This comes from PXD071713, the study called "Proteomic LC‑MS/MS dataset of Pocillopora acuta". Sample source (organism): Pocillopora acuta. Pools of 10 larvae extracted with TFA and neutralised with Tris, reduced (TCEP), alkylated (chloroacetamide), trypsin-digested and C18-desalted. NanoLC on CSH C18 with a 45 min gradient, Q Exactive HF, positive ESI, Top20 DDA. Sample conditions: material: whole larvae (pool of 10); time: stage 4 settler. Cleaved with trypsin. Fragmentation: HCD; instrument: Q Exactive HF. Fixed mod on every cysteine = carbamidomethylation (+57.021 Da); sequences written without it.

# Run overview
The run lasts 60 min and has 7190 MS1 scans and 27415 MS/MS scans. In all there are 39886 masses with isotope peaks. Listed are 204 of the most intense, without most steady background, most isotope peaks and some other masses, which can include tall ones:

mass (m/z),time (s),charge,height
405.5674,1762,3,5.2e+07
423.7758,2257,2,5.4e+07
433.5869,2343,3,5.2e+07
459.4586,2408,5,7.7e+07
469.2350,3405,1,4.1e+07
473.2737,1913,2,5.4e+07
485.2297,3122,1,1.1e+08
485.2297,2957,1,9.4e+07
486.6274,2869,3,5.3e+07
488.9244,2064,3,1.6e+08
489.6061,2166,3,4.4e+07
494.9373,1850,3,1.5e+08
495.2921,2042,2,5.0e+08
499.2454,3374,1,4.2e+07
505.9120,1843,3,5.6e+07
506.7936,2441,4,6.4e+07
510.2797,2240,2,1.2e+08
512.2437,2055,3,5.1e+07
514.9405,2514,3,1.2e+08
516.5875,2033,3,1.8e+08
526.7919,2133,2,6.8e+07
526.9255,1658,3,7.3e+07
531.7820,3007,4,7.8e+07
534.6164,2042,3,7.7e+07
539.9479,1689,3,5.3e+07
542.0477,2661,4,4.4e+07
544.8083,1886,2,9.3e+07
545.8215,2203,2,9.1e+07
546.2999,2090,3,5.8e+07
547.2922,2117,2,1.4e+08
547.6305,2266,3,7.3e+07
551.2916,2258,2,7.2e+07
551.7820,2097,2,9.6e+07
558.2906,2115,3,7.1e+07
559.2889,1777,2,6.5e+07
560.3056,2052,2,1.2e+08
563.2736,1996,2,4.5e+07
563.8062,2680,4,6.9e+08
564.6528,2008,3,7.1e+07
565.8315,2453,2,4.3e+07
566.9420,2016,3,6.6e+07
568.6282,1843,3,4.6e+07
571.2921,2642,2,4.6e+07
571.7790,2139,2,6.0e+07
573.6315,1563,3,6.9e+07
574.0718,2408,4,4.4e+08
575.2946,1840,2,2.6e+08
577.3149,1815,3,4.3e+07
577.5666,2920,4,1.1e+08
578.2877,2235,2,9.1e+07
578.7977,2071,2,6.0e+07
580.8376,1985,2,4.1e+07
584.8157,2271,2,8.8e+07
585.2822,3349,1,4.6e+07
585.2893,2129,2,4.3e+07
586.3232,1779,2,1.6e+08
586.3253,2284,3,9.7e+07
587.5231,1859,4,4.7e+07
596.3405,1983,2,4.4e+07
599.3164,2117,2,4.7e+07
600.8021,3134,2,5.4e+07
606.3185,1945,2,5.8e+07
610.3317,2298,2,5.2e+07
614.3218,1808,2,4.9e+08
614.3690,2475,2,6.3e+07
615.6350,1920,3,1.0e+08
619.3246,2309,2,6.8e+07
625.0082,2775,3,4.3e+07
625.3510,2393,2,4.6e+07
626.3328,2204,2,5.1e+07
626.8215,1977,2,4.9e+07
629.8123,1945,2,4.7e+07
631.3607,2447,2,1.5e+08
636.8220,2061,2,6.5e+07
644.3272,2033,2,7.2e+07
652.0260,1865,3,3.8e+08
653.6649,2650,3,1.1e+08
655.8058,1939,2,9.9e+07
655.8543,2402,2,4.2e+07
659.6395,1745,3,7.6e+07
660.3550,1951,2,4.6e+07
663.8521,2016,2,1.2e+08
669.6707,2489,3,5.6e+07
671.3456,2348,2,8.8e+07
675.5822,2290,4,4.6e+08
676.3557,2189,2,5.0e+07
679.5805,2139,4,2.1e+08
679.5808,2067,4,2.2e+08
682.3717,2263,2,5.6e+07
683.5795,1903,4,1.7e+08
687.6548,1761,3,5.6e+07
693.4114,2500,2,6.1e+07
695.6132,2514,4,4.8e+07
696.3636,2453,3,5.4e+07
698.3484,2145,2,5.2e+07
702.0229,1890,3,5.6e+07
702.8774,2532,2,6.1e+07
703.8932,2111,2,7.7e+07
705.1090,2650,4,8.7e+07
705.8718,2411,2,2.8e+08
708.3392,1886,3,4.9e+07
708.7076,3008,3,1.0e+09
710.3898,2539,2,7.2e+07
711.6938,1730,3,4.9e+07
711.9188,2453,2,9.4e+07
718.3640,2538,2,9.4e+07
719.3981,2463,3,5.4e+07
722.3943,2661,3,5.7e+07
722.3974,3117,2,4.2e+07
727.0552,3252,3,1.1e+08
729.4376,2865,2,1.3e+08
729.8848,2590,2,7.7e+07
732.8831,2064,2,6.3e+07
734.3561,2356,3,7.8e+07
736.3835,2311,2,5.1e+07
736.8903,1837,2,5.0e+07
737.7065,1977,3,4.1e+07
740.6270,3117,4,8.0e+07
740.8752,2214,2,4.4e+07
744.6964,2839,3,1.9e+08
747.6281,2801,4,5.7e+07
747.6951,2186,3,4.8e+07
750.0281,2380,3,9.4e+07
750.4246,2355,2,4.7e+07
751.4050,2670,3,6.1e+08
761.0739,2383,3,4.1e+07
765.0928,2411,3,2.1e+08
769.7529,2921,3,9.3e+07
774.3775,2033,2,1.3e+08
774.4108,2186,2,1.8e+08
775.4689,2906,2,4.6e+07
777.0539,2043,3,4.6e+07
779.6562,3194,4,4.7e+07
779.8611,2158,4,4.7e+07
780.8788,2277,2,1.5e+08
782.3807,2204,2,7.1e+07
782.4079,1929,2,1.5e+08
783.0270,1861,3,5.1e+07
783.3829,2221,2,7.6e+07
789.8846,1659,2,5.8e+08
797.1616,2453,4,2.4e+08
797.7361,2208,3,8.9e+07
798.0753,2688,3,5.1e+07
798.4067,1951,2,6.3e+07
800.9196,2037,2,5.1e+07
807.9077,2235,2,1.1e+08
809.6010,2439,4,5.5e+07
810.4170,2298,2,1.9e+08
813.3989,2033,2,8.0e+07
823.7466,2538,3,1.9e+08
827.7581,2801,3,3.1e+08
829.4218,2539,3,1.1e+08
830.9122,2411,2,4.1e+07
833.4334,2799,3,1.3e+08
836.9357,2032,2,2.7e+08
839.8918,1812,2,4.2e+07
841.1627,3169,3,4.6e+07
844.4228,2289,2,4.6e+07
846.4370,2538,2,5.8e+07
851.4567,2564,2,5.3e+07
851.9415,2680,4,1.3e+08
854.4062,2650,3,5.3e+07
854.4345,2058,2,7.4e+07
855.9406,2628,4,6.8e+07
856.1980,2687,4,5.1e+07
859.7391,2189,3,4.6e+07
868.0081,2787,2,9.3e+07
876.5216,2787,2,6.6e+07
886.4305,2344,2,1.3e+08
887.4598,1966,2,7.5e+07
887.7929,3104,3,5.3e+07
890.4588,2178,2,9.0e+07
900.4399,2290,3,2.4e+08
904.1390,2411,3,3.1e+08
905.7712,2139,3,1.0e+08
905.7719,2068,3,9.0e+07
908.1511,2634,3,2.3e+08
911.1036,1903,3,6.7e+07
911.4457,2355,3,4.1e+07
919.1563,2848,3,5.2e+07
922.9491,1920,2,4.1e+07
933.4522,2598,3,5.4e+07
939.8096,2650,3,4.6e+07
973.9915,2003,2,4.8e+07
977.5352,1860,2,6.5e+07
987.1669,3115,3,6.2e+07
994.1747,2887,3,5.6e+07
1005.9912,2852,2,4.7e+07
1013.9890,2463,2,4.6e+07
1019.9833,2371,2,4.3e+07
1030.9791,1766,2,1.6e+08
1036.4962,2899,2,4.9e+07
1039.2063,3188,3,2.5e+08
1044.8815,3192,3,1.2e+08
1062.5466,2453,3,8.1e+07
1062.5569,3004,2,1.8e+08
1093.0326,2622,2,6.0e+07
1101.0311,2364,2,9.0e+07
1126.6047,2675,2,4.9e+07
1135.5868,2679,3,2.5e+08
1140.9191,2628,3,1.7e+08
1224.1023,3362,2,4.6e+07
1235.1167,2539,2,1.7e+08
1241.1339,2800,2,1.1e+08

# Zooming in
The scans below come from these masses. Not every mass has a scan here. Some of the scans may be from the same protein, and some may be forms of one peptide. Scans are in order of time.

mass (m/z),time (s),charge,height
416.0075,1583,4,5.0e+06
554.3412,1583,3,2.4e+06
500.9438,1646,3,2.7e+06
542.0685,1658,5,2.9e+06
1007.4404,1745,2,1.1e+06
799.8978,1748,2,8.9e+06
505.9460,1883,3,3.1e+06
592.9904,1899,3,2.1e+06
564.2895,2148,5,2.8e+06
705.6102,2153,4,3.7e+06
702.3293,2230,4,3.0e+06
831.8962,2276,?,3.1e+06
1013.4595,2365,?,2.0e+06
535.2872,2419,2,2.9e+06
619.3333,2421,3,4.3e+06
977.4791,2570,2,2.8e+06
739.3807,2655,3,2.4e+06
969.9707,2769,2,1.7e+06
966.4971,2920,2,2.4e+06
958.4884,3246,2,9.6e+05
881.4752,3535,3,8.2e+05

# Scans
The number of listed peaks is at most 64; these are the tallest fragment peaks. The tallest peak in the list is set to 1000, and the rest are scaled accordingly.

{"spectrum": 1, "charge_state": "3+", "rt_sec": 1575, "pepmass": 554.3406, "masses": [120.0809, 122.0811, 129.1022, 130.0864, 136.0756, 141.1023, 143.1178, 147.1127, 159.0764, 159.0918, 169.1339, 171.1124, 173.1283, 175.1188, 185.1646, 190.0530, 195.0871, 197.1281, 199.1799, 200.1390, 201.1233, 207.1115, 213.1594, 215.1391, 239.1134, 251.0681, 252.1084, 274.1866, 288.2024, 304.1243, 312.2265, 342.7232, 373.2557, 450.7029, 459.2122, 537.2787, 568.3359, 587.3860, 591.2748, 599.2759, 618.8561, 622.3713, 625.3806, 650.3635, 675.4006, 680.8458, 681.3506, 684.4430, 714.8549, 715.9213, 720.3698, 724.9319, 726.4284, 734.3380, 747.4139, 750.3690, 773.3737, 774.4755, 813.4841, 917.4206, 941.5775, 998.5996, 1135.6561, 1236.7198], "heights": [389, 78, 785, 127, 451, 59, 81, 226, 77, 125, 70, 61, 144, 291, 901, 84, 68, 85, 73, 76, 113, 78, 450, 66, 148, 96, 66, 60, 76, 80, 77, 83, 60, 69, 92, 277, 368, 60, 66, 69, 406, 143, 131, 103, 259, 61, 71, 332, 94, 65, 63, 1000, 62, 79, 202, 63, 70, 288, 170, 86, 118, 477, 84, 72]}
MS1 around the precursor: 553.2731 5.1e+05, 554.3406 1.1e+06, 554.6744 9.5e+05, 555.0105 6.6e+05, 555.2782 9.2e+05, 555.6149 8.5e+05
Rank 1: IVVITHGKEPTLVVR (prob. 99%)
Fragment matches: 175.1188 = y1 | 185.1646 = a2 | 195.0871 = int. HG | 197.1281 = int. IT-H2O | 213.1594 = b2 | 215.1391 = int. IT | 239.1134 = int. TH | 274.1866 = y2 | 312.2265 = b3 | 342.7232 = y6++ | 373.2557 = y3 | 568.3359 = y10++ | 587.3860 = y5 | 618.8561 = y11++ | 675.4006 = y12++ | 684.4430 = y6 | 715.9213 = y13-H2O++ | 724.9319 = y13++ | 774.4755 = y14++ | 813.4841 = y7 | 941.5775 = y8 | 998.5996 = y9 | 1135.6561 = y10

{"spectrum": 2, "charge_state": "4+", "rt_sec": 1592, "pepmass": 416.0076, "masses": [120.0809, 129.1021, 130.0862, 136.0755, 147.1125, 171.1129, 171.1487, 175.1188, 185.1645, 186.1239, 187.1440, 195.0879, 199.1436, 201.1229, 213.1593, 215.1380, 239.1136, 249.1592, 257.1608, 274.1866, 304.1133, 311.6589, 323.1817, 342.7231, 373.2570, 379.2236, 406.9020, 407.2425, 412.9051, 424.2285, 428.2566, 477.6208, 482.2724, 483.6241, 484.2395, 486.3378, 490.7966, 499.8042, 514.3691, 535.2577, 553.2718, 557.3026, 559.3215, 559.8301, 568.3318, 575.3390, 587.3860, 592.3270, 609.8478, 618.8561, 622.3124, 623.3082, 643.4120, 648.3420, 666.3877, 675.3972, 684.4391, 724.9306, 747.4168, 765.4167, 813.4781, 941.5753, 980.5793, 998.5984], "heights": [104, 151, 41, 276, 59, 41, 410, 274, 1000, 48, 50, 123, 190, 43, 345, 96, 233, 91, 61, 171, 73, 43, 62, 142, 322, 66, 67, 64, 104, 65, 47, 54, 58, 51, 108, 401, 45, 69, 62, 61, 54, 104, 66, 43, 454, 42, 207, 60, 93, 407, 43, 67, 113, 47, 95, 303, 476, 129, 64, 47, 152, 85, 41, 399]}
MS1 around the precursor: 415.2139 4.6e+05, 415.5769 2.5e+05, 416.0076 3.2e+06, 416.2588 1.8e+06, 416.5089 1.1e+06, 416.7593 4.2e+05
The same neutral mass as scan 1, at another charge and at about the same time. Shared peaks include that scan's y6++, y7, y8, y9, y10++, y11++, y12++ and y13++.
Rank 1: IVVITHGKEPTLVVR (prob. 99%)
Fragment matches: 171.1487 = int. VV-CO | 175.1188 = y1 | 185.1645 = a2 | 186.1239 = int. GK | 187.1440 = int. IT-CO | 195.0879 = int. HG | 199.1436 = int. VV | 213.1593 = b2 | 215.1380 = int. IT | 239.1136 = int. TH | 257.1608 = y2-NH3 | 274.1866 = y2 | 323.1817 = int. HGK | 342.7231 = y6++ | 373.2570 = y3 | 379.2236 = y10+++ | 407.2425 = y7++ | 412.9051 = y11+++ | 424.2285 = int. THGK | 483.6241 = y13+++ | 486.3378 = y4 | 490.7966 = y9-H2O++ | 499.8042 = y9++ | 559.3215 = y10-H2O++ | 568.3318 = y10++ | 587.3860 = y5 | 609.8478 = y11-H2O++ | 618.8561 = y11++ | 666.3877 = y12-H2O++ | 675.3972 = y12++ | 684.4391 = y6 | 724.9306 = y13++ | 813.4781 = y7 | 941.5753 = y8 | 980.5793 = y9-H2O | 998.5984 = y9

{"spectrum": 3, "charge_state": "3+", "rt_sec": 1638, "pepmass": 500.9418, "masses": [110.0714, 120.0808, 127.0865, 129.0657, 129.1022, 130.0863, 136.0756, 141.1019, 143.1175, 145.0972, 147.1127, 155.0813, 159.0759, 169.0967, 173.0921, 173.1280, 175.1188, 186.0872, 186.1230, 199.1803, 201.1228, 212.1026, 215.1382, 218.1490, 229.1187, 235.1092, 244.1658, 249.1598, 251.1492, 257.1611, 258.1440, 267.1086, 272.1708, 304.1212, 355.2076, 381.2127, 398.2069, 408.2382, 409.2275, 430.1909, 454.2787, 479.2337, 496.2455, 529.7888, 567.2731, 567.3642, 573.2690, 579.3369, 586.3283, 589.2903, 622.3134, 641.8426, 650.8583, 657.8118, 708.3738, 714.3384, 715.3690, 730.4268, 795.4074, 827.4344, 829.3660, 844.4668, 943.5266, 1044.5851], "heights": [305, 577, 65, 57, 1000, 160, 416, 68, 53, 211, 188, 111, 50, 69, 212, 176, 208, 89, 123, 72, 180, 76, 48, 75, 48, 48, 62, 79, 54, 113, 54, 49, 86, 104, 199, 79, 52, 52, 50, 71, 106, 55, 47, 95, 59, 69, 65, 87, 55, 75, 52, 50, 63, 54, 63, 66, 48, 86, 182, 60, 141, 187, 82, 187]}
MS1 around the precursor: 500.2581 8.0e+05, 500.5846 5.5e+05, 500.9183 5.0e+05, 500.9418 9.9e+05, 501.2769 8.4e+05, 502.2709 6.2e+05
Rank 1: ATGAGVTVNYLVHAK (prob. 99%)
Fragment matches: 110.0714 = immonium H | 129.1022 = y1-H2O | 130.0863 = y1-NH3 | 136.0756 = immonium Y | 145.0972 = a2 | 147.1127 = y1 | 155.0813 = b2-H2O | 173.0921 = b2 | 186.0872 = int. GAG | 201.1228 = y2-NH3 | 212.1026 = b3-H2O | 218.1490 = y2 | 258.1440 = int. GVT | 355.2076 = y3 | 454.2787 = y4 | 567.3642 = y5 | 730.4268 = y6 | 827.4344 = y7-NH3 | 844.4668 = y7 | 943.5266 = y8 | 1044.5851 = y9
Likely co-fragmented peptide: QADLYISEGLHPR/3 at m/z 500.26, with 175.1188 = y1 | 272.1708 = y2 | 409.2275 = y3 | 579.3369 = y5 | 708.3738 = y6 | 795.4074 = y7

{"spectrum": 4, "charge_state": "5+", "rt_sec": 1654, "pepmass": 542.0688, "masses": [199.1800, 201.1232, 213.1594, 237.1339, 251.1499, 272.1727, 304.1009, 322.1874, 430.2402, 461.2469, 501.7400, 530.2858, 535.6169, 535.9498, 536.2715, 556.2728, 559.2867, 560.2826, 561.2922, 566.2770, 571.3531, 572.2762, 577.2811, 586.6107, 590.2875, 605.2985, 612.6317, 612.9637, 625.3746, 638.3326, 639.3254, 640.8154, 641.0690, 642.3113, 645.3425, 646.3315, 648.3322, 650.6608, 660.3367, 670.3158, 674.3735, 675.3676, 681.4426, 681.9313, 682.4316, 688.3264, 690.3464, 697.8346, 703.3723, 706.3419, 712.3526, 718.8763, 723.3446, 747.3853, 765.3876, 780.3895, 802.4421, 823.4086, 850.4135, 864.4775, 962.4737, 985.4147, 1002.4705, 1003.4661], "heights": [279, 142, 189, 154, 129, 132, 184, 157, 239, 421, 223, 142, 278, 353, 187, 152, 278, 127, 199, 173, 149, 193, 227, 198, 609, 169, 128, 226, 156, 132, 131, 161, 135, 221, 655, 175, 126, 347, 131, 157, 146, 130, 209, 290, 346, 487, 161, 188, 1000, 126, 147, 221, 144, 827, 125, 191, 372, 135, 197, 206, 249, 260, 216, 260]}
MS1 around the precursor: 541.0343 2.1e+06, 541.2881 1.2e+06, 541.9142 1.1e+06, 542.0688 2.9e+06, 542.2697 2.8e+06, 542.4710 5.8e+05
Rank 1: FGVVHGSVEVHFQPSHCVIETGQR (prob. 90%)
Fragment matches: 461.2469 = y4 | 572.2762 = y5-H2O | 590.2875 = y5 | 639.3254 = b12-H2O++ | 642.3113 = y11++ | 648.3322 = b12++ | 697.8346 = y12-NH3++ | 703.3723 = y6 | 706.3419 = y12++ | 712.3526 = b13++ | 802.4421 = y7 | 962.4737 = y8

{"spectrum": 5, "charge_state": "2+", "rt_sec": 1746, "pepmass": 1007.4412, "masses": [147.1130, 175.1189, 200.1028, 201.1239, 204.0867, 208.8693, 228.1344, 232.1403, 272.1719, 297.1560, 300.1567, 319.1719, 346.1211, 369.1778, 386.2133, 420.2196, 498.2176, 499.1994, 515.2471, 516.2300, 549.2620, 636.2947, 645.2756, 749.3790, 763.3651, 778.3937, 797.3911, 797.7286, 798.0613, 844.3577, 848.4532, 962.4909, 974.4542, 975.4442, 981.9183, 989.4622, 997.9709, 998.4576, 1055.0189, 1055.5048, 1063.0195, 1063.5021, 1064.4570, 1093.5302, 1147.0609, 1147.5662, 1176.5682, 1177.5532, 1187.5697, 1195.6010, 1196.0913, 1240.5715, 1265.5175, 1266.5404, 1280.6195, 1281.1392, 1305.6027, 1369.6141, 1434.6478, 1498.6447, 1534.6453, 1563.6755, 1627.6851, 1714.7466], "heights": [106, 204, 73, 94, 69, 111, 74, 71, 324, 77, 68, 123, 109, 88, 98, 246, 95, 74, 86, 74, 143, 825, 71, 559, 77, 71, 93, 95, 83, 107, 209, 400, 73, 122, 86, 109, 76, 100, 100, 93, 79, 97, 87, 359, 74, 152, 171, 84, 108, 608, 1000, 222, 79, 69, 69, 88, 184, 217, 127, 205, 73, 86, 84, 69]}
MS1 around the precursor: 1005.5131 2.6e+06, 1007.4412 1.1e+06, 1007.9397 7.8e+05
Rank 1: ADLSEEEM[Oxidation]MNVISETSGR (prob. 98%)
Fragment matches: 175.1189 = y1 | 201.1239 = int. LS | 232.1403 = y2 | 300.1567 = b3 | 319.1719 = y3 | 369.1778 = b4-H2O | 420.2196 = y4 | 498.2176 = b5-H2O | 516.2300 = b5 | 549.2620 = y5 | 636.2947 = y6 | 645.2756 = b6 | 749.3790 = y7 | 848.4532 = y8 | 962.4909 = y9 | 975.4442 = precursor-CH4SO++ | 1093.5302 = y10 | 1176.5682 = y11-CH4SO | 1240.5715 = y11 | 1305.6027 = y12-CH4SO | 1369.6141 = y12 | 1434.6478 = y13-CH4SO | 1498.6447 = y13 | 1627.6851 = y14

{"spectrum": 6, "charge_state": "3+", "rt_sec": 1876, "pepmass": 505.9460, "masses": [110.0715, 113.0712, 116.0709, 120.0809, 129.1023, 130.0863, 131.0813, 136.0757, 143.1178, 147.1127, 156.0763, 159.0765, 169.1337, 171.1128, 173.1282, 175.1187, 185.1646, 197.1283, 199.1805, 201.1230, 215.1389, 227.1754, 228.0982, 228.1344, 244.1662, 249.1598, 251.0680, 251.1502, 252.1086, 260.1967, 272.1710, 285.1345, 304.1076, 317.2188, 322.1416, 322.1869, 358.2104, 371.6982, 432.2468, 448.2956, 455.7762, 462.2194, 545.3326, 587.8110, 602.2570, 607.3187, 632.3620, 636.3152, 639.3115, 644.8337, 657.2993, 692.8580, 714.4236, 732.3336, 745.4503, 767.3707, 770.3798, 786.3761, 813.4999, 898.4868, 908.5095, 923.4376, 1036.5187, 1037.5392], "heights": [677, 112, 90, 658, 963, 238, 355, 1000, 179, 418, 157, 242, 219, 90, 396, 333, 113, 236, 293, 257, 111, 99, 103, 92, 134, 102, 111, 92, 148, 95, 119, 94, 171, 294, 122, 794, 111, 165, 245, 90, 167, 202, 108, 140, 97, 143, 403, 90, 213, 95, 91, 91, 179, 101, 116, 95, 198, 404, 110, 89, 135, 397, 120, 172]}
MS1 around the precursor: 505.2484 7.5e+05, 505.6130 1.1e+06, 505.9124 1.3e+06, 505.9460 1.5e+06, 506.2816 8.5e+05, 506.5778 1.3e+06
Rank 1: ILNHEYLSIDGLK picked at isotope +1 (prob. 99%)
Fragment matches: 110.0715 = immonium H | 129.1023 = y1-H2O | 130.0863 = y1-NH3 | 136.0757 = immonium Y | 147.1127 = y1 | 199.1805 = a2 | 227.1754 = b2 | 260.1967 = y2 | 317.2188 = y3 | 432.2468 = y4 | 545.3326 = y5 | 587.8110 = y10++ | 607.3187 = b5 | 632.3620 = y6 | 636.3152 = y11-NH3++ | 644.8337 = y11++ | 692.8580 = y12-NH3++ | 745.4503 = y7 | 770.3798 = b6 | 908.5095 = y8 | 1037.5392 = y9

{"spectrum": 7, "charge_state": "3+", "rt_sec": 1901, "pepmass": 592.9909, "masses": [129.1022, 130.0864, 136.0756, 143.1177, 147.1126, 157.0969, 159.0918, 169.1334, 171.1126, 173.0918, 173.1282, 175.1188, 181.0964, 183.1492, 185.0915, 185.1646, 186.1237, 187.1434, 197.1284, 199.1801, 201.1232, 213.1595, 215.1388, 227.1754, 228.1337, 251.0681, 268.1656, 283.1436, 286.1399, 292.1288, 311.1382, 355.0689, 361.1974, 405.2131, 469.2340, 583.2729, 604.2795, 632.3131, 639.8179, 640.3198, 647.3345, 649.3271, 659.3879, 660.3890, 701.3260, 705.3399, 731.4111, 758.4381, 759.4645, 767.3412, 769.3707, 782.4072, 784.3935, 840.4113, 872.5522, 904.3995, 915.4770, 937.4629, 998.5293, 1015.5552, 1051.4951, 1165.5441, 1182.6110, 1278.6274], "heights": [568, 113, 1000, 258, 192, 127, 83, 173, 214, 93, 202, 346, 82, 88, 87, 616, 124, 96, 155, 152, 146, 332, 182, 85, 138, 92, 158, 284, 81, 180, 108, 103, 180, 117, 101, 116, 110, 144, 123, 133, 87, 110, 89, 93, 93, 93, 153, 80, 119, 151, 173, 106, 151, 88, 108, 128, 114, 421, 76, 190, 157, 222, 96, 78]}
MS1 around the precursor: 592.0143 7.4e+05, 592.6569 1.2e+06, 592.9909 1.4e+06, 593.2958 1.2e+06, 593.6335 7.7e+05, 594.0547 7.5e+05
Rank 1: IVATILNNPAHAAEWR picked at isotope +1 (prob. 99%)
Fragment matches: 159.0918 = immonium W | 175.1188 = y1 | 185.1646 = a2 | 213.1595 = b2 | 361.1974 = y2 | 469.2340 = y8++ | 583.2729 = y10++ | 632.3131 = y5 | 639.8179 = y11++ | 640.3198 = y11++ isotope | 769.3707 = y6 | 782.4072 = y14++ | 840.4113 = y7 | 937.4629 = y8 | 1051.4951 = y9 | 1165.5441 = y10 | 1278.6274 = y11

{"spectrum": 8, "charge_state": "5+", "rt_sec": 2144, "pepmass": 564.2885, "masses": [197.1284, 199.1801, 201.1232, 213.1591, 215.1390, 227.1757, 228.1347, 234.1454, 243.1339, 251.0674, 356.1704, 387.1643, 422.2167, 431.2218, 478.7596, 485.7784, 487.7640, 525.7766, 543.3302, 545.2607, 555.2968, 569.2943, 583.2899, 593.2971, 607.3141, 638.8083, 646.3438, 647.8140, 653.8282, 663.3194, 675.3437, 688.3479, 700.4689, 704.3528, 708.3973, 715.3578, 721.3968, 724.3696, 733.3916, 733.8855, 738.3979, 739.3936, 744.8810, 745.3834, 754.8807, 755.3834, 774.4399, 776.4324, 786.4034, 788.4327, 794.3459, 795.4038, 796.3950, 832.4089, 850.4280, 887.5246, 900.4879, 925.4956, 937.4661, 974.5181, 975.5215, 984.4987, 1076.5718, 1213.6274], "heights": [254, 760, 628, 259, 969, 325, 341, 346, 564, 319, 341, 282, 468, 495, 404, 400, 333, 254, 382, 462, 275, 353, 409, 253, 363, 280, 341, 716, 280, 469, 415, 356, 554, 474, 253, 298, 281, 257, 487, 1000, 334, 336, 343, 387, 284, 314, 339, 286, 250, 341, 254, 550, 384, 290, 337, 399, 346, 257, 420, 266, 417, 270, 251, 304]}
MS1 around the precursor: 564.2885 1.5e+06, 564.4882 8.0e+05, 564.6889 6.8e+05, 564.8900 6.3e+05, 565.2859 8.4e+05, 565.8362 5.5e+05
Rank 1: AFHPAHVTIYATTLEDLSEKDIMSK (prob. 99%)
Fragment matches: 234.1454 = y2 | 356.1704 = b3 | 422.2167 = b8-H2O++ | 431.2218 = b8++ | 478.7596 = b9-H2O++ | 487.7640 = b9++ | 525.7766 = y9++ | 569.2943 = b10++ | 583.2899 = y10++ | 593.2971 = y5 | 638.8083 = y11-H2O++ | 647.8140 = y11++ | 704.3528 = y12++ | 721.3968 = y6 | 754.8807 = y13++ | 755.3834 = y13++ isotope | 796.3950 = y14-H2O++ | 850.4280 = y7 | 937.4661 = y8 | 974.5181 = b9 | 984.4987 = b18++

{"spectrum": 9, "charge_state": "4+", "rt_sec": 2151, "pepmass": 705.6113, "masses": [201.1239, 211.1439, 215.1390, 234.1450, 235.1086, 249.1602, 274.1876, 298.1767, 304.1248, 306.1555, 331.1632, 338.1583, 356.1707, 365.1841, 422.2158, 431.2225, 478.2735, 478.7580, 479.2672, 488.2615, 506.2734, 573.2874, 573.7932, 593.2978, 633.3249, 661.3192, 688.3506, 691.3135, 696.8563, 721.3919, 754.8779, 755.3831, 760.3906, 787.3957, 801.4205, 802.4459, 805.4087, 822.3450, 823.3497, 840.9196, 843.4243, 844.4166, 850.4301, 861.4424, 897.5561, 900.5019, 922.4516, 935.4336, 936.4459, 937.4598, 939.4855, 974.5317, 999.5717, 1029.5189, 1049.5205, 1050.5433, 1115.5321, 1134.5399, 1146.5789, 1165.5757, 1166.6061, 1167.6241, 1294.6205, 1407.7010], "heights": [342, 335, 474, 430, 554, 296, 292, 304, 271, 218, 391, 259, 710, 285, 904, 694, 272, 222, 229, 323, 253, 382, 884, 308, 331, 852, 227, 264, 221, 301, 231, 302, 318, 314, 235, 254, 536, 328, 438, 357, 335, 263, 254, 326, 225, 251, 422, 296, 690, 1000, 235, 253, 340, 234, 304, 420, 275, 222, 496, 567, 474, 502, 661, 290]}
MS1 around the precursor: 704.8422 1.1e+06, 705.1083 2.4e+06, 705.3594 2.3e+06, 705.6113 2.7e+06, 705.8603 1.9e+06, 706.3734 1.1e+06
Rank 1: AFHPAHVTIYATTLEDLSEKDIMSK picked at isotope +2 (prob. 99%)
Fragment matches: 201.1239 = int. VT | 215.1390 = int. TI | 234.1450 = y2 | 235.1086 = int. YA | 306.1555 = int. HPA | 331.1632 = b6++ | 338.1583 = b3-H2O | 356.1707 = b3 | 365.1841 = y3 | 422.2158 = b8-H2O++ | 431.2225 = b8++ | 478.2735 = y4 | 478.7580 = b9-H2O++ | 506.2734 = int. PAHVT | 593.2978 = y5 | 633.3249 = a6 | 661.3192 = b6 | 696.8563 = b13-H2O++ | 721.3919 = y6 | 754.8779 = y13++ | 755.3831 = y13++ isotope | 760.3906 = b7 | 805.4087 = y14++ | 840.9196 = y15++ | 843.4243 = b8-H2O | 850.4301 = y7 | 861.4424 = b8 | 922.4516 = y16++ | 937.4598 = y8 | 974.5317 = b9 | 1029.5189 = y18++ | 1050.5433 = y9 | 1165.5757 = y10 | 1294.6205 = y11 | 1407.7010 = y12

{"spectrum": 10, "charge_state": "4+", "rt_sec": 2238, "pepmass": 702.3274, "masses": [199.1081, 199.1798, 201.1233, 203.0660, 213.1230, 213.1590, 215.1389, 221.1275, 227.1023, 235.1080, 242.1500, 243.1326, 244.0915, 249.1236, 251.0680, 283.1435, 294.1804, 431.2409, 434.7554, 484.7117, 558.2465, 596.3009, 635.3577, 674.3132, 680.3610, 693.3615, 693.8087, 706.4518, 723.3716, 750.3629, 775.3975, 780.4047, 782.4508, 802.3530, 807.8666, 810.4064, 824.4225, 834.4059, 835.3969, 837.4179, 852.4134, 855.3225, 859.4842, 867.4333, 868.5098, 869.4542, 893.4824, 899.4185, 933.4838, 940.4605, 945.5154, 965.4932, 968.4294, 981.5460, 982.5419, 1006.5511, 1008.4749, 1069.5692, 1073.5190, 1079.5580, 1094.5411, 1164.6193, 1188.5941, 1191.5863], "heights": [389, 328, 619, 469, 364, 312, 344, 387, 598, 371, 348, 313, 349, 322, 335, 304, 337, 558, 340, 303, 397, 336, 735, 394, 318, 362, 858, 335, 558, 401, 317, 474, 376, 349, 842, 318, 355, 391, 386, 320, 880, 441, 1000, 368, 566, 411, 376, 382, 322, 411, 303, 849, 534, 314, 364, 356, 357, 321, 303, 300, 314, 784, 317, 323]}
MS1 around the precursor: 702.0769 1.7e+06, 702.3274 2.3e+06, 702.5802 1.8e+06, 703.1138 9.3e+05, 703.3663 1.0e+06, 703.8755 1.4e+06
Rank 1: SDFSSTNWM[Oxidation]LAGHWEGNPNIIHFK picked at isotope +2 (prob. 75%) / SDFSSTN[Deamidated]WM[Oxidation]LAGHWEGNPNIIHFK picked at isotope +1 (prob. 10%)
Deamidation and a 13C precursor both add about 1 Da.
Fragment matches (first sequence): 203.0660 = b2 | 294.1804 = y2 | 431.2409 = y3 | 434.7554 = y7++ | 810.4064 = y14++ | 868.5098 = y7 | 940.4605 = y16++ | 982.5419 = y8
Likely co-fragmented peptide: DTSNHYHIFVGDLDPEIENEGLYK/4 at m/z 702.08, with 723.3716 = y6 | 852.4134 = y7 | 965.4932 = y8 | 1094.5411 = y9 | 1191.5863 = y10

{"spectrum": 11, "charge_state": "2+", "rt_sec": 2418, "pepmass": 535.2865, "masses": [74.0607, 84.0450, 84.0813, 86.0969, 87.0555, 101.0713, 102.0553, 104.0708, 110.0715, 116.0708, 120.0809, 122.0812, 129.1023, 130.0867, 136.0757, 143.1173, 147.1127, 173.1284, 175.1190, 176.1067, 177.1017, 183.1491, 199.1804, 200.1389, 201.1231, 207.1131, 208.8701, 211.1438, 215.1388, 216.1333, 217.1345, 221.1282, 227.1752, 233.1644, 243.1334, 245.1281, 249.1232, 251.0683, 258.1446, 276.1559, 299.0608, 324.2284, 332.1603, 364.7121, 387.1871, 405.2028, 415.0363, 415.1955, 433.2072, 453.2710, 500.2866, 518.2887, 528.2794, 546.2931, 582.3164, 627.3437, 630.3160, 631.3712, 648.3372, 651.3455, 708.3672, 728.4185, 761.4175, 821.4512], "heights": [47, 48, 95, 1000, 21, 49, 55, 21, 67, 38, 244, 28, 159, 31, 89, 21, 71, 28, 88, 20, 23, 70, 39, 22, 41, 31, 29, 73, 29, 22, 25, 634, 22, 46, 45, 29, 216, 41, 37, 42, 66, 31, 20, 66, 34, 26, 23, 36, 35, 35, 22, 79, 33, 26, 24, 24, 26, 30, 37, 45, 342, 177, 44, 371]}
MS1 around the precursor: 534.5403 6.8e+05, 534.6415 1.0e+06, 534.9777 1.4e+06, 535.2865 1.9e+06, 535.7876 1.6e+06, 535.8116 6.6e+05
Rank 1: TFIGDFLTR (prob. 98%)
Fragment matches: 74.0607 = a1 | 86.0969 = immonium L/I | 120.0809 = immonium F | 175.1190 = y1 | 215.1388 = int. LT | 221.1282 = a2 | 249.1232 = b2 | 433.2072 = int. FIGD | 651.3455 = y5 | 708.3672 = y6 | 821.4512 = y7

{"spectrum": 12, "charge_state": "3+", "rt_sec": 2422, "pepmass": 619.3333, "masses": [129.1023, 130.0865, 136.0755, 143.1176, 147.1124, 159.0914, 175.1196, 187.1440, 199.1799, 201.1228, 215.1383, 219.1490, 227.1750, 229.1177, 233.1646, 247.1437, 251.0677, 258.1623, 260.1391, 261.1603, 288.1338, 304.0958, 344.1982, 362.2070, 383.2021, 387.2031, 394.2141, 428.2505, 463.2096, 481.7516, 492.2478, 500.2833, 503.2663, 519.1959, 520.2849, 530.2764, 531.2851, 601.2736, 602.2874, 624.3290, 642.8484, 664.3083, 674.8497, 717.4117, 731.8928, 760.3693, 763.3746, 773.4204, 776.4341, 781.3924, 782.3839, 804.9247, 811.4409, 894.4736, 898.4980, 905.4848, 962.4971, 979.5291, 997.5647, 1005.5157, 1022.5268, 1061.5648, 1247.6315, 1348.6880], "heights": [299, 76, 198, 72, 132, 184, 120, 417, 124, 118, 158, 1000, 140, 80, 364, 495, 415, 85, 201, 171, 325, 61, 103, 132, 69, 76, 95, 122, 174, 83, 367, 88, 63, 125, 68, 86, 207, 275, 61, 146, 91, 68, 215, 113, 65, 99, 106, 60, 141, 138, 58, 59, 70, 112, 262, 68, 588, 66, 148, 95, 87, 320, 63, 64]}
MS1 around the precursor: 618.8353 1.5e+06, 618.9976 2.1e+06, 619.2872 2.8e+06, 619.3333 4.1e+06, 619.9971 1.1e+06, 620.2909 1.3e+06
Rank 1: FVFITWVGEGVKPM[Oxidation]TK picked at isotope +1 (prob. 95%) / FVFITWVGEGVKP[Oxidation]MTK picked at isotope +1 (prob. 5%)
These differ only in where the modification sits.
Fragment matches (first sequence): 129.1023 = y1-H2O | 130.0865 = y1-NH3 | 147.1124 = y1 | 159.0914 = immonium W | 187.1440 = int. IT-CO | 215.1383 = int. IT | 219.1490 = a2 | 233.1646 = int. FI-CO | 247.1437 = b2 | 260.1391 = int. TW-CO | 261.1603 = int. FI | 288.1338 = int. TW | 344.1982 = int. FIT-H2O | 362.2070 = int. FIT | 387.2031 = int. TWV | 394.2141 = b3 | 428.2505 = y4-CH4SO | 481.7516 = y9++ | 492.2478 = y4 | 500.2833 = int. ITWV | 531.2851 = y10++ | 624.3290 = y11++ | 642.8484 = y12-CH4SO++ | 674.8497 = y12++ | 776.4341 = y7 | 804.9247 = y14++ | 898.4980 = y9-CH4SO | 962.4971 = y9 | 997.5647 = y10-CH4SO | 1061.5648 = y10 | 1348.6880 = y12

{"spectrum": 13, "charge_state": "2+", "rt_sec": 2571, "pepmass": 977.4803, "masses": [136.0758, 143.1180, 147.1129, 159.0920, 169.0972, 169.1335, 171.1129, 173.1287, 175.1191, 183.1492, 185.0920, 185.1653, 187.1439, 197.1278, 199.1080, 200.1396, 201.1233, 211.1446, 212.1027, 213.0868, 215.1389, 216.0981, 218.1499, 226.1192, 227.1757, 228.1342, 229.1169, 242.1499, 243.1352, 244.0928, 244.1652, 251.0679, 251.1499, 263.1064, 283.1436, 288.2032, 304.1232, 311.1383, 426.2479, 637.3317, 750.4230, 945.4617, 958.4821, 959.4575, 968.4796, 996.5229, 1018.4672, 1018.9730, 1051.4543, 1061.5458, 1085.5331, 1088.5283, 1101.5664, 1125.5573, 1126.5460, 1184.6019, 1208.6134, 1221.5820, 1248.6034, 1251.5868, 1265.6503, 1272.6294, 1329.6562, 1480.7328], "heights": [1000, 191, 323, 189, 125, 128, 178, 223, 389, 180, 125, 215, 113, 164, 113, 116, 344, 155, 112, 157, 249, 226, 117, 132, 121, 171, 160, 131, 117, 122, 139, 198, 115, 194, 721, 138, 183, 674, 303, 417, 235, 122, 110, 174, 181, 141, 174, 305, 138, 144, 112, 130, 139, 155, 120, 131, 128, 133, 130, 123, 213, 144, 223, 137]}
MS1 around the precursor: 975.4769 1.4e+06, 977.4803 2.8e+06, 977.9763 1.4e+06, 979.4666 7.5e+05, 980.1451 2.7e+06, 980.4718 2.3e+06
Rank 1: YFVSQGFEM[Oxidation]VIGQSFAK (prob. 90%)
Fragment matches: 136.0758 = immonium Y | 147.1129 = y1 | 200.1396 = y2-H2O | 201.1233 = y2-NH3 | 218.1499 = y2 | 283.1436 = a2 | 311.1383 = b2 | 637.3317 = y6 | 750.4230 = y7 | 968.4796 = precursor-H2O++ | 996.5229 = y9 | 1125.5573 = y10 | 1265.6503 = y12-CH4SO | 1272.6294 = y11 | 1329.6562 = y12

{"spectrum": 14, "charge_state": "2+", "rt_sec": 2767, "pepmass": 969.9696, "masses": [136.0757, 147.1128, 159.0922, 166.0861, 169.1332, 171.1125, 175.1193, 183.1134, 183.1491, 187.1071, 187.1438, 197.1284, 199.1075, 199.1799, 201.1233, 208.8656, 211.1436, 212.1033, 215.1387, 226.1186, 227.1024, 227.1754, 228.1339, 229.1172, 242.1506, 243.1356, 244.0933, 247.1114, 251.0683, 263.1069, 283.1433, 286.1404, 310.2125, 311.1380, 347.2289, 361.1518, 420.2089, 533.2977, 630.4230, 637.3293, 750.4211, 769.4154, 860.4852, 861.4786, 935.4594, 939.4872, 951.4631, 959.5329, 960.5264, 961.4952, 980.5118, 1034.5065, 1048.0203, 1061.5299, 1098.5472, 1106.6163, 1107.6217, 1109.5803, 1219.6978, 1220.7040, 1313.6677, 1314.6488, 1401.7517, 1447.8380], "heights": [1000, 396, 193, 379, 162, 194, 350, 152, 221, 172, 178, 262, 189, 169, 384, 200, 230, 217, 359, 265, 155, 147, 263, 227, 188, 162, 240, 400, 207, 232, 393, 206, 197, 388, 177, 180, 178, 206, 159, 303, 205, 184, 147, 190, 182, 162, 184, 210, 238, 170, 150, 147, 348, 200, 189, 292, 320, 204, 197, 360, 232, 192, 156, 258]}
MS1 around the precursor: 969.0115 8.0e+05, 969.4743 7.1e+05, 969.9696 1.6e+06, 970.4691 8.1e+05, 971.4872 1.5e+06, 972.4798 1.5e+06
Rank 1: YFVSQ[Deamidated]GFEMVIGQSFAK (prob. 45%) / YFVSQGFEMVIGQSFAK picked at isotope +1 (prob. 15%)
Deamidation and a 13C precursor both add about 1 Da.
Fragment matches (first sequence): 136.0757 = immonium Y | 147.1128 = y1 | 201.1233 = y2-NH3 | 283.1433 = a2 | 311.1380 = b2 | 637.3293 = y6 | 750.4211 = y7 | 980.5118 = y9 | 1109.5803 = y10 | 1313.6677 = y12

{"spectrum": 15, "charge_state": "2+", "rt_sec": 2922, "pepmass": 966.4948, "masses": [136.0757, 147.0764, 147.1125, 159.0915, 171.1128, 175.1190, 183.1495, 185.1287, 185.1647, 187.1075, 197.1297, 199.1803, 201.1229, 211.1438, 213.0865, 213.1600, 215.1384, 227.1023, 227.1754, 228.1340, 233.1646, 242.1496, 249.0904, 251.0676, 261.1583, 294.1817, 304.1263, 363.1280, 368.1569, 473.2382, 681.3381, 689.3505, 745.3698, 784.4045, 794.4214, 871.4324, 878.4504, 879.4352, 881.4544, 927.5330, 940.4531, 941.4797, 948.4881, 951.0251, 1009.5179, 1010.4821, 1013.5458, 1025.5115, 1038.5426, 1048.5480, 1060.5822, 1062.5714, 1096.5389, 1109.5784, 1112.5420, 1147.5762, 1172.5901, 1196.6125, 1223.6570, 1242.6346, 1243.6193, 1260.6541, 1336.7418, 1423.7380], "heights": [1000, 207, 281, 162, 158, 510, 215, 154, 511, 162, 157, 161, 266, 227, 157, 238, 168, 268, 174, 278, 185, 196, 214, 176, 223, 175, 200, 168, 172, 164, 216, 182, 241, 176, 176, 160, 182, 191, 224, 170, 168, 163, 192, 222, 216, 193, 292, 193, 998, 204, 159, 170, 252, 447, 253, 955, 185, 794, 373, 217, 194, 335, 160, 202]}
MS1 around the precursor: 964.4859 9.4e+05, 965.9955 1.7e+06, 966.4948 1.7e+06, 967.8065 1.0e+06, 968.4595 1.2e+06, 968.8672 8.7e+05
Rank 1: IFTM[Oxidation]NLSAPFLCQVFK (prob. 99%)
Fragment matches: 147.1125 = y1 | 233.1646 = a2 | 261.1583 = b2 | 294.1817 = y2 | 681.3381 = y5 | 745.3698 = int. PFLCQV | 794.4214 = y6 | 1038.5426 = y8 | 1109.5784 = y9 | 1196.6125 = y10 | 1423.7380 = y12

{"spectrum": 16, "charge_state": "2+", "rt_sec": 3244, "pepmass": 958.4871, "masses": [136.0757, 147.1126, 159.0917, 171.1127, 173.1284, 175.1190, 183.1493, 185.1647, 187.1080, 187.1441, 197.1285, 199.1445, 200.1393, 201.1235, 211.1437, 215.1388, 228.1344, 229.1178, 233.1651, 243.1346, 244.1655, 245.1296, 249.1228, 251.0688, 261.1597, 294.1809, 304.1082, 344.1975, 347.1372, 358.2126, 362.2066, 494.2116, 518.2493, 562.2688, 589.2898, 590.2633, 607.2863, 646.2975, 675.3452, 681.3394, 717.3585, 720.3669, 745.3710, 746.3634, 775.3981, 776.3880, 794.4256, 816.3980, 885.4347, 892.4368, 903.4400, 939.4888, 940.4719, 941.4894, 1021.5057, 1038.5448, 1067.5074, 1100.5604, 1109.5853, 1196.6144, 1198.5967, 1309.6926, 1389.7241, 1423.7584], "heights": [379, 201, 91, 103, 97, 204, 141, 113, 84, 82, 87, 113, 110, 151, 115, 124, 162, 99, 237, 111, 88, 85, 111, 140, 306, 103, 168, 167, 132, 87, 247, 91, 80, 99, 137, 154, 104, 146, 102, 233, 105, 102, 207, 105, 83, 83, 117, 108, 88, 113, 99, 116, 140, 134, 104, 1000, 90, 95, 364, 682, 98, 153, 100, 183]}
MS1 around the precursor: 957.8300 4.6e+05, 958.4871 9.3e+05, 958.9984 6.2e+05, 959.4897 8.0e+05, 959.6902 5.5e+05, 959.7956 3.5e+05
Compared with scan 15, the neutral mass is about 16.02 Da lighter. Shared peaks include scan 15's b2, y1, y2, y5, y6, y8, y9 and y10.
Rank 1: IFTMNLSAPFLCQVFK (prob. 90%)
Fragment matches: 147.1126 = y1 | 173.1284 = int. LS-CO | 200.1393 = int. NL-CO | 201.1235 = int. LS | 228.1344 = int. NL | 233.1651 = a2 | 245.1296 = int. PF | 249.1228 = int. FT | 261.1597 = b2 | 294.1809 = y2 | 344.1975 = b3-H2O | 347.1372 = int. TMN | 358.2126 = int. PFL | 362.2066 = b3 | 590.2633 = b5-NH3 | 607.2863 = b5 | 646.2975 = int. PFLCQ | 681.3394 = y5 | 720.3669 = b6 | 745.3710 = int. PFLCQV | 794.4256 = y6 | 941.4894 = y7 | 1021.5057 = y8-NH3 | 1038.5448 = y8 | 1109.5853 = y9 | 1196.6144 = y10 | 1309.6926 = y11

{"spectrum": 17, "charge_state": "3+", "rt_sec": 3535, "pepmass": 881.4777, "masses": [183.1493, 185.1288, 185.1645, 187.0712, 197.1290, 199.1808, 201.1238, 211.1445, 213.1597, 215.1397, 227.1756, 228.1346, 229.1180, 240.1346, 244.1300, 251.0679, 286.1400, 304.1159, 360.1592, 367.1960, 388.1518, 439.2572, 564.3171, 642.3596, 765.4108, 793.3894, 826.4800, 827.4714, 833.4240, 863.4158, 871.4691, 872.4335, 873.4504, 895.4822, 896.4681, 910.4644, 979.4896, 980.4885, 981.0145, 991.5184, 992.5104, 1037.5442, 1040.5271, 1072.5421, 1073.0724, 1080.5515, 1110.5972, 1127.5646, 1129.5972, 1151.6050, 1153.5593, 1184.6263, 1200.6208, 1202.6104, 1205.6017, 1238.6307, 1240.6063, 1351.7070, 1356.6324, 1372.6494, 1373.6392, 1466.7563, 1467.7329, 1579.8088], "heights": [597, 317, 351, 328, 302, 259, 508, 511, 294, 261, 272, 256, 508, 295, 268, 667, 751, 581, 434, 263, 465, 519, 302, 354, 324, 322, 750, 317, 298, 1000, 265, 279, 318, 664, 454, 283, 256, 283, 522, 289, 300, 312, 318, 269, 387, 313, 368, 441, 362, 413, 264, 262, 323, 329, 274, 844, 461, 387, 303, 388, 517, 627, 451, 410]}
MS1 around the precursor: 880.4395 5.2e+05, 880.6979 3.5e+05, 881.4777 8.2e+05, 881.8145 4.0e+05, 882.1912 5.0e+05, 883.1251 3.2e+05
Rank 1: EGVVLALGNPLLDISATVDKDFLDK (prob. 99%)
Fragment matches: 187.0712 = b2 | 244.1300 = y2-H2O | 286.1400 = b3 | 367.1960 = b4-H2O | 439.2572 = int. PLLD | 765.4108 = y6 | 863.4158 = y7-NH3 | 895.4822 = y16++ | 981.0145 = y18++ | 1037.5442 = y19++ | 1073.0724 = y20++ | 1080.5515 = y9 | 1129.5972 = y21++ | 1151.6050 = y10 | 1238.6307 = y11 | 1351.7070 = y12 | 1466.7563 = y13 | 1579.8088 = y14

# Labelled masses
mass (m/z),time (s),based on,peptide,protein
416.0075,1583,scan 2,IVVITHGKEPTLVVR,Adenosine kinase (A0A3M6TUG2)
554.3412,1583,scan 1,IVVITHGKEPTLVVR,Adenosine kinase (A0A3M6TUG2)
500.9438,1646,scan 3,ATGAGVTVNYLVHAK,Adenosine kinase (A0A3M6TUG2)
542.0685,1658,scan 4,FGVVHGSVEVHFQPSHCVIETGQR,Coactosin-like protein (A0A3M6T500)
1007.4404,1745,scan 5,ADLSEEEM[Oxidation]MNVISETSGR,Coactosin-like protein (A0A3M6T500)
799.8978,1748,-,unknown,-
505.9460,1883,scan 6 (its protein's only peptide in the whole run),ILNHEYLSIDGLK picked at isotope +1,Aspartate aminotransferase (A0A3M6UMV2) (rests on one peptide)
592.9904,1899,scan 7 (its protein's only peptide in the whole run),IVATILNNPAHAAEWR picked at isotope +1,Aspartate aminotransferase (A0A3M6UMV2) (rests on one peptide)
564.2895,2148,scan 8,AFHPAHVTIYATTLEDLSEKDIMSK,Coactosin-like protein (A0A3M6T500)
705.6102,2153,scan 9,AFHPAHVTIYATTLEDLSEKDIMSK picked at isotope +2,Coactosin-like protein (A0A3M6T500)
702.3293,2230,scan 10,SDFSSTNWM[Oxidation]LAGHWEGNPNIIHFK picked at isotope +2 (uncertain),Coactosin-like protein (A0A3M6T500)
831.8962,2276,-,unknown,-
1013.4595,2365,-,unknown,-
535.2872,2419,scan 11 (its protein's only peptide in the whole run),TFIGDFLTR,Steroid 21-hydroxylase (A0A3M6TA91) (rests on one peptide)
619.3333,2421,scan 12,FVFITWVGEGVKPM[Oxidation]TK picked at isotope +1 (site uncertain),Coactosin-like protein (A0A3M6T500)
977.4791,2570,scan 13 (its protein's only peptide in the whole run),YFVSQGFEM[Oxidation]VIGQSFAK,Aspartate aminotransferase (A0A3M6UMV2) (rests on one peptide)
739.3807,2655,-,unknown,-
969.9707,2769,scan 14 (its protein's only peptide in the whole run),YFVSQ[Deamidated]GFEMVIGQSFAK (only a guess),"Aspartate aminotransferase (A0A3M6UMV2), if the peptide is right (rests on one peptide)"
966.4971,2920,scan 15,IFTM[Oxidation]NLSAPFLCQVFK,Adenosine kinase (A0A3M6TUG2)
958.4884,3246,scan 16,IFTMNLSAPFLCQVFK,Adenosine kinase (A0A3M6TUG2)
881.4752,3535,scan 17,EGVVLALGNPLLDISATVDKDFLDK,Adenosine kinase (A0A3M6TUG2)

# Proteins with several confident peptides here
- Scans 1, 2, 3, 15, 16 and 17: 4 peptides of Adenosine kinase (pdam_00011512, A0A3M6TUG2, Pocillopora damicornis). These scans cover residues 16-40, 113-127, 202-217 and 271-285 of its 355 residues.
- Scans 4, 5, 8, 9, 10 and 12: 5 peptides of Coactosin-like protein (pdam_00023322, A0A3M6T500, Pocillopora damicornis). These scans cover residues 22-45, 103-144, 263-278 and 291-315 of its 327 residues.
- Scans 6, 7 and 13: 3 peptides of Aspartate aminotransferase (pdam_00007258, A0A3M6UMV2, Pocillopora damicornis). These scans cover residues 69-81, 243-259 and 306-321 of its 414 residues. Scan 14 may belong here too.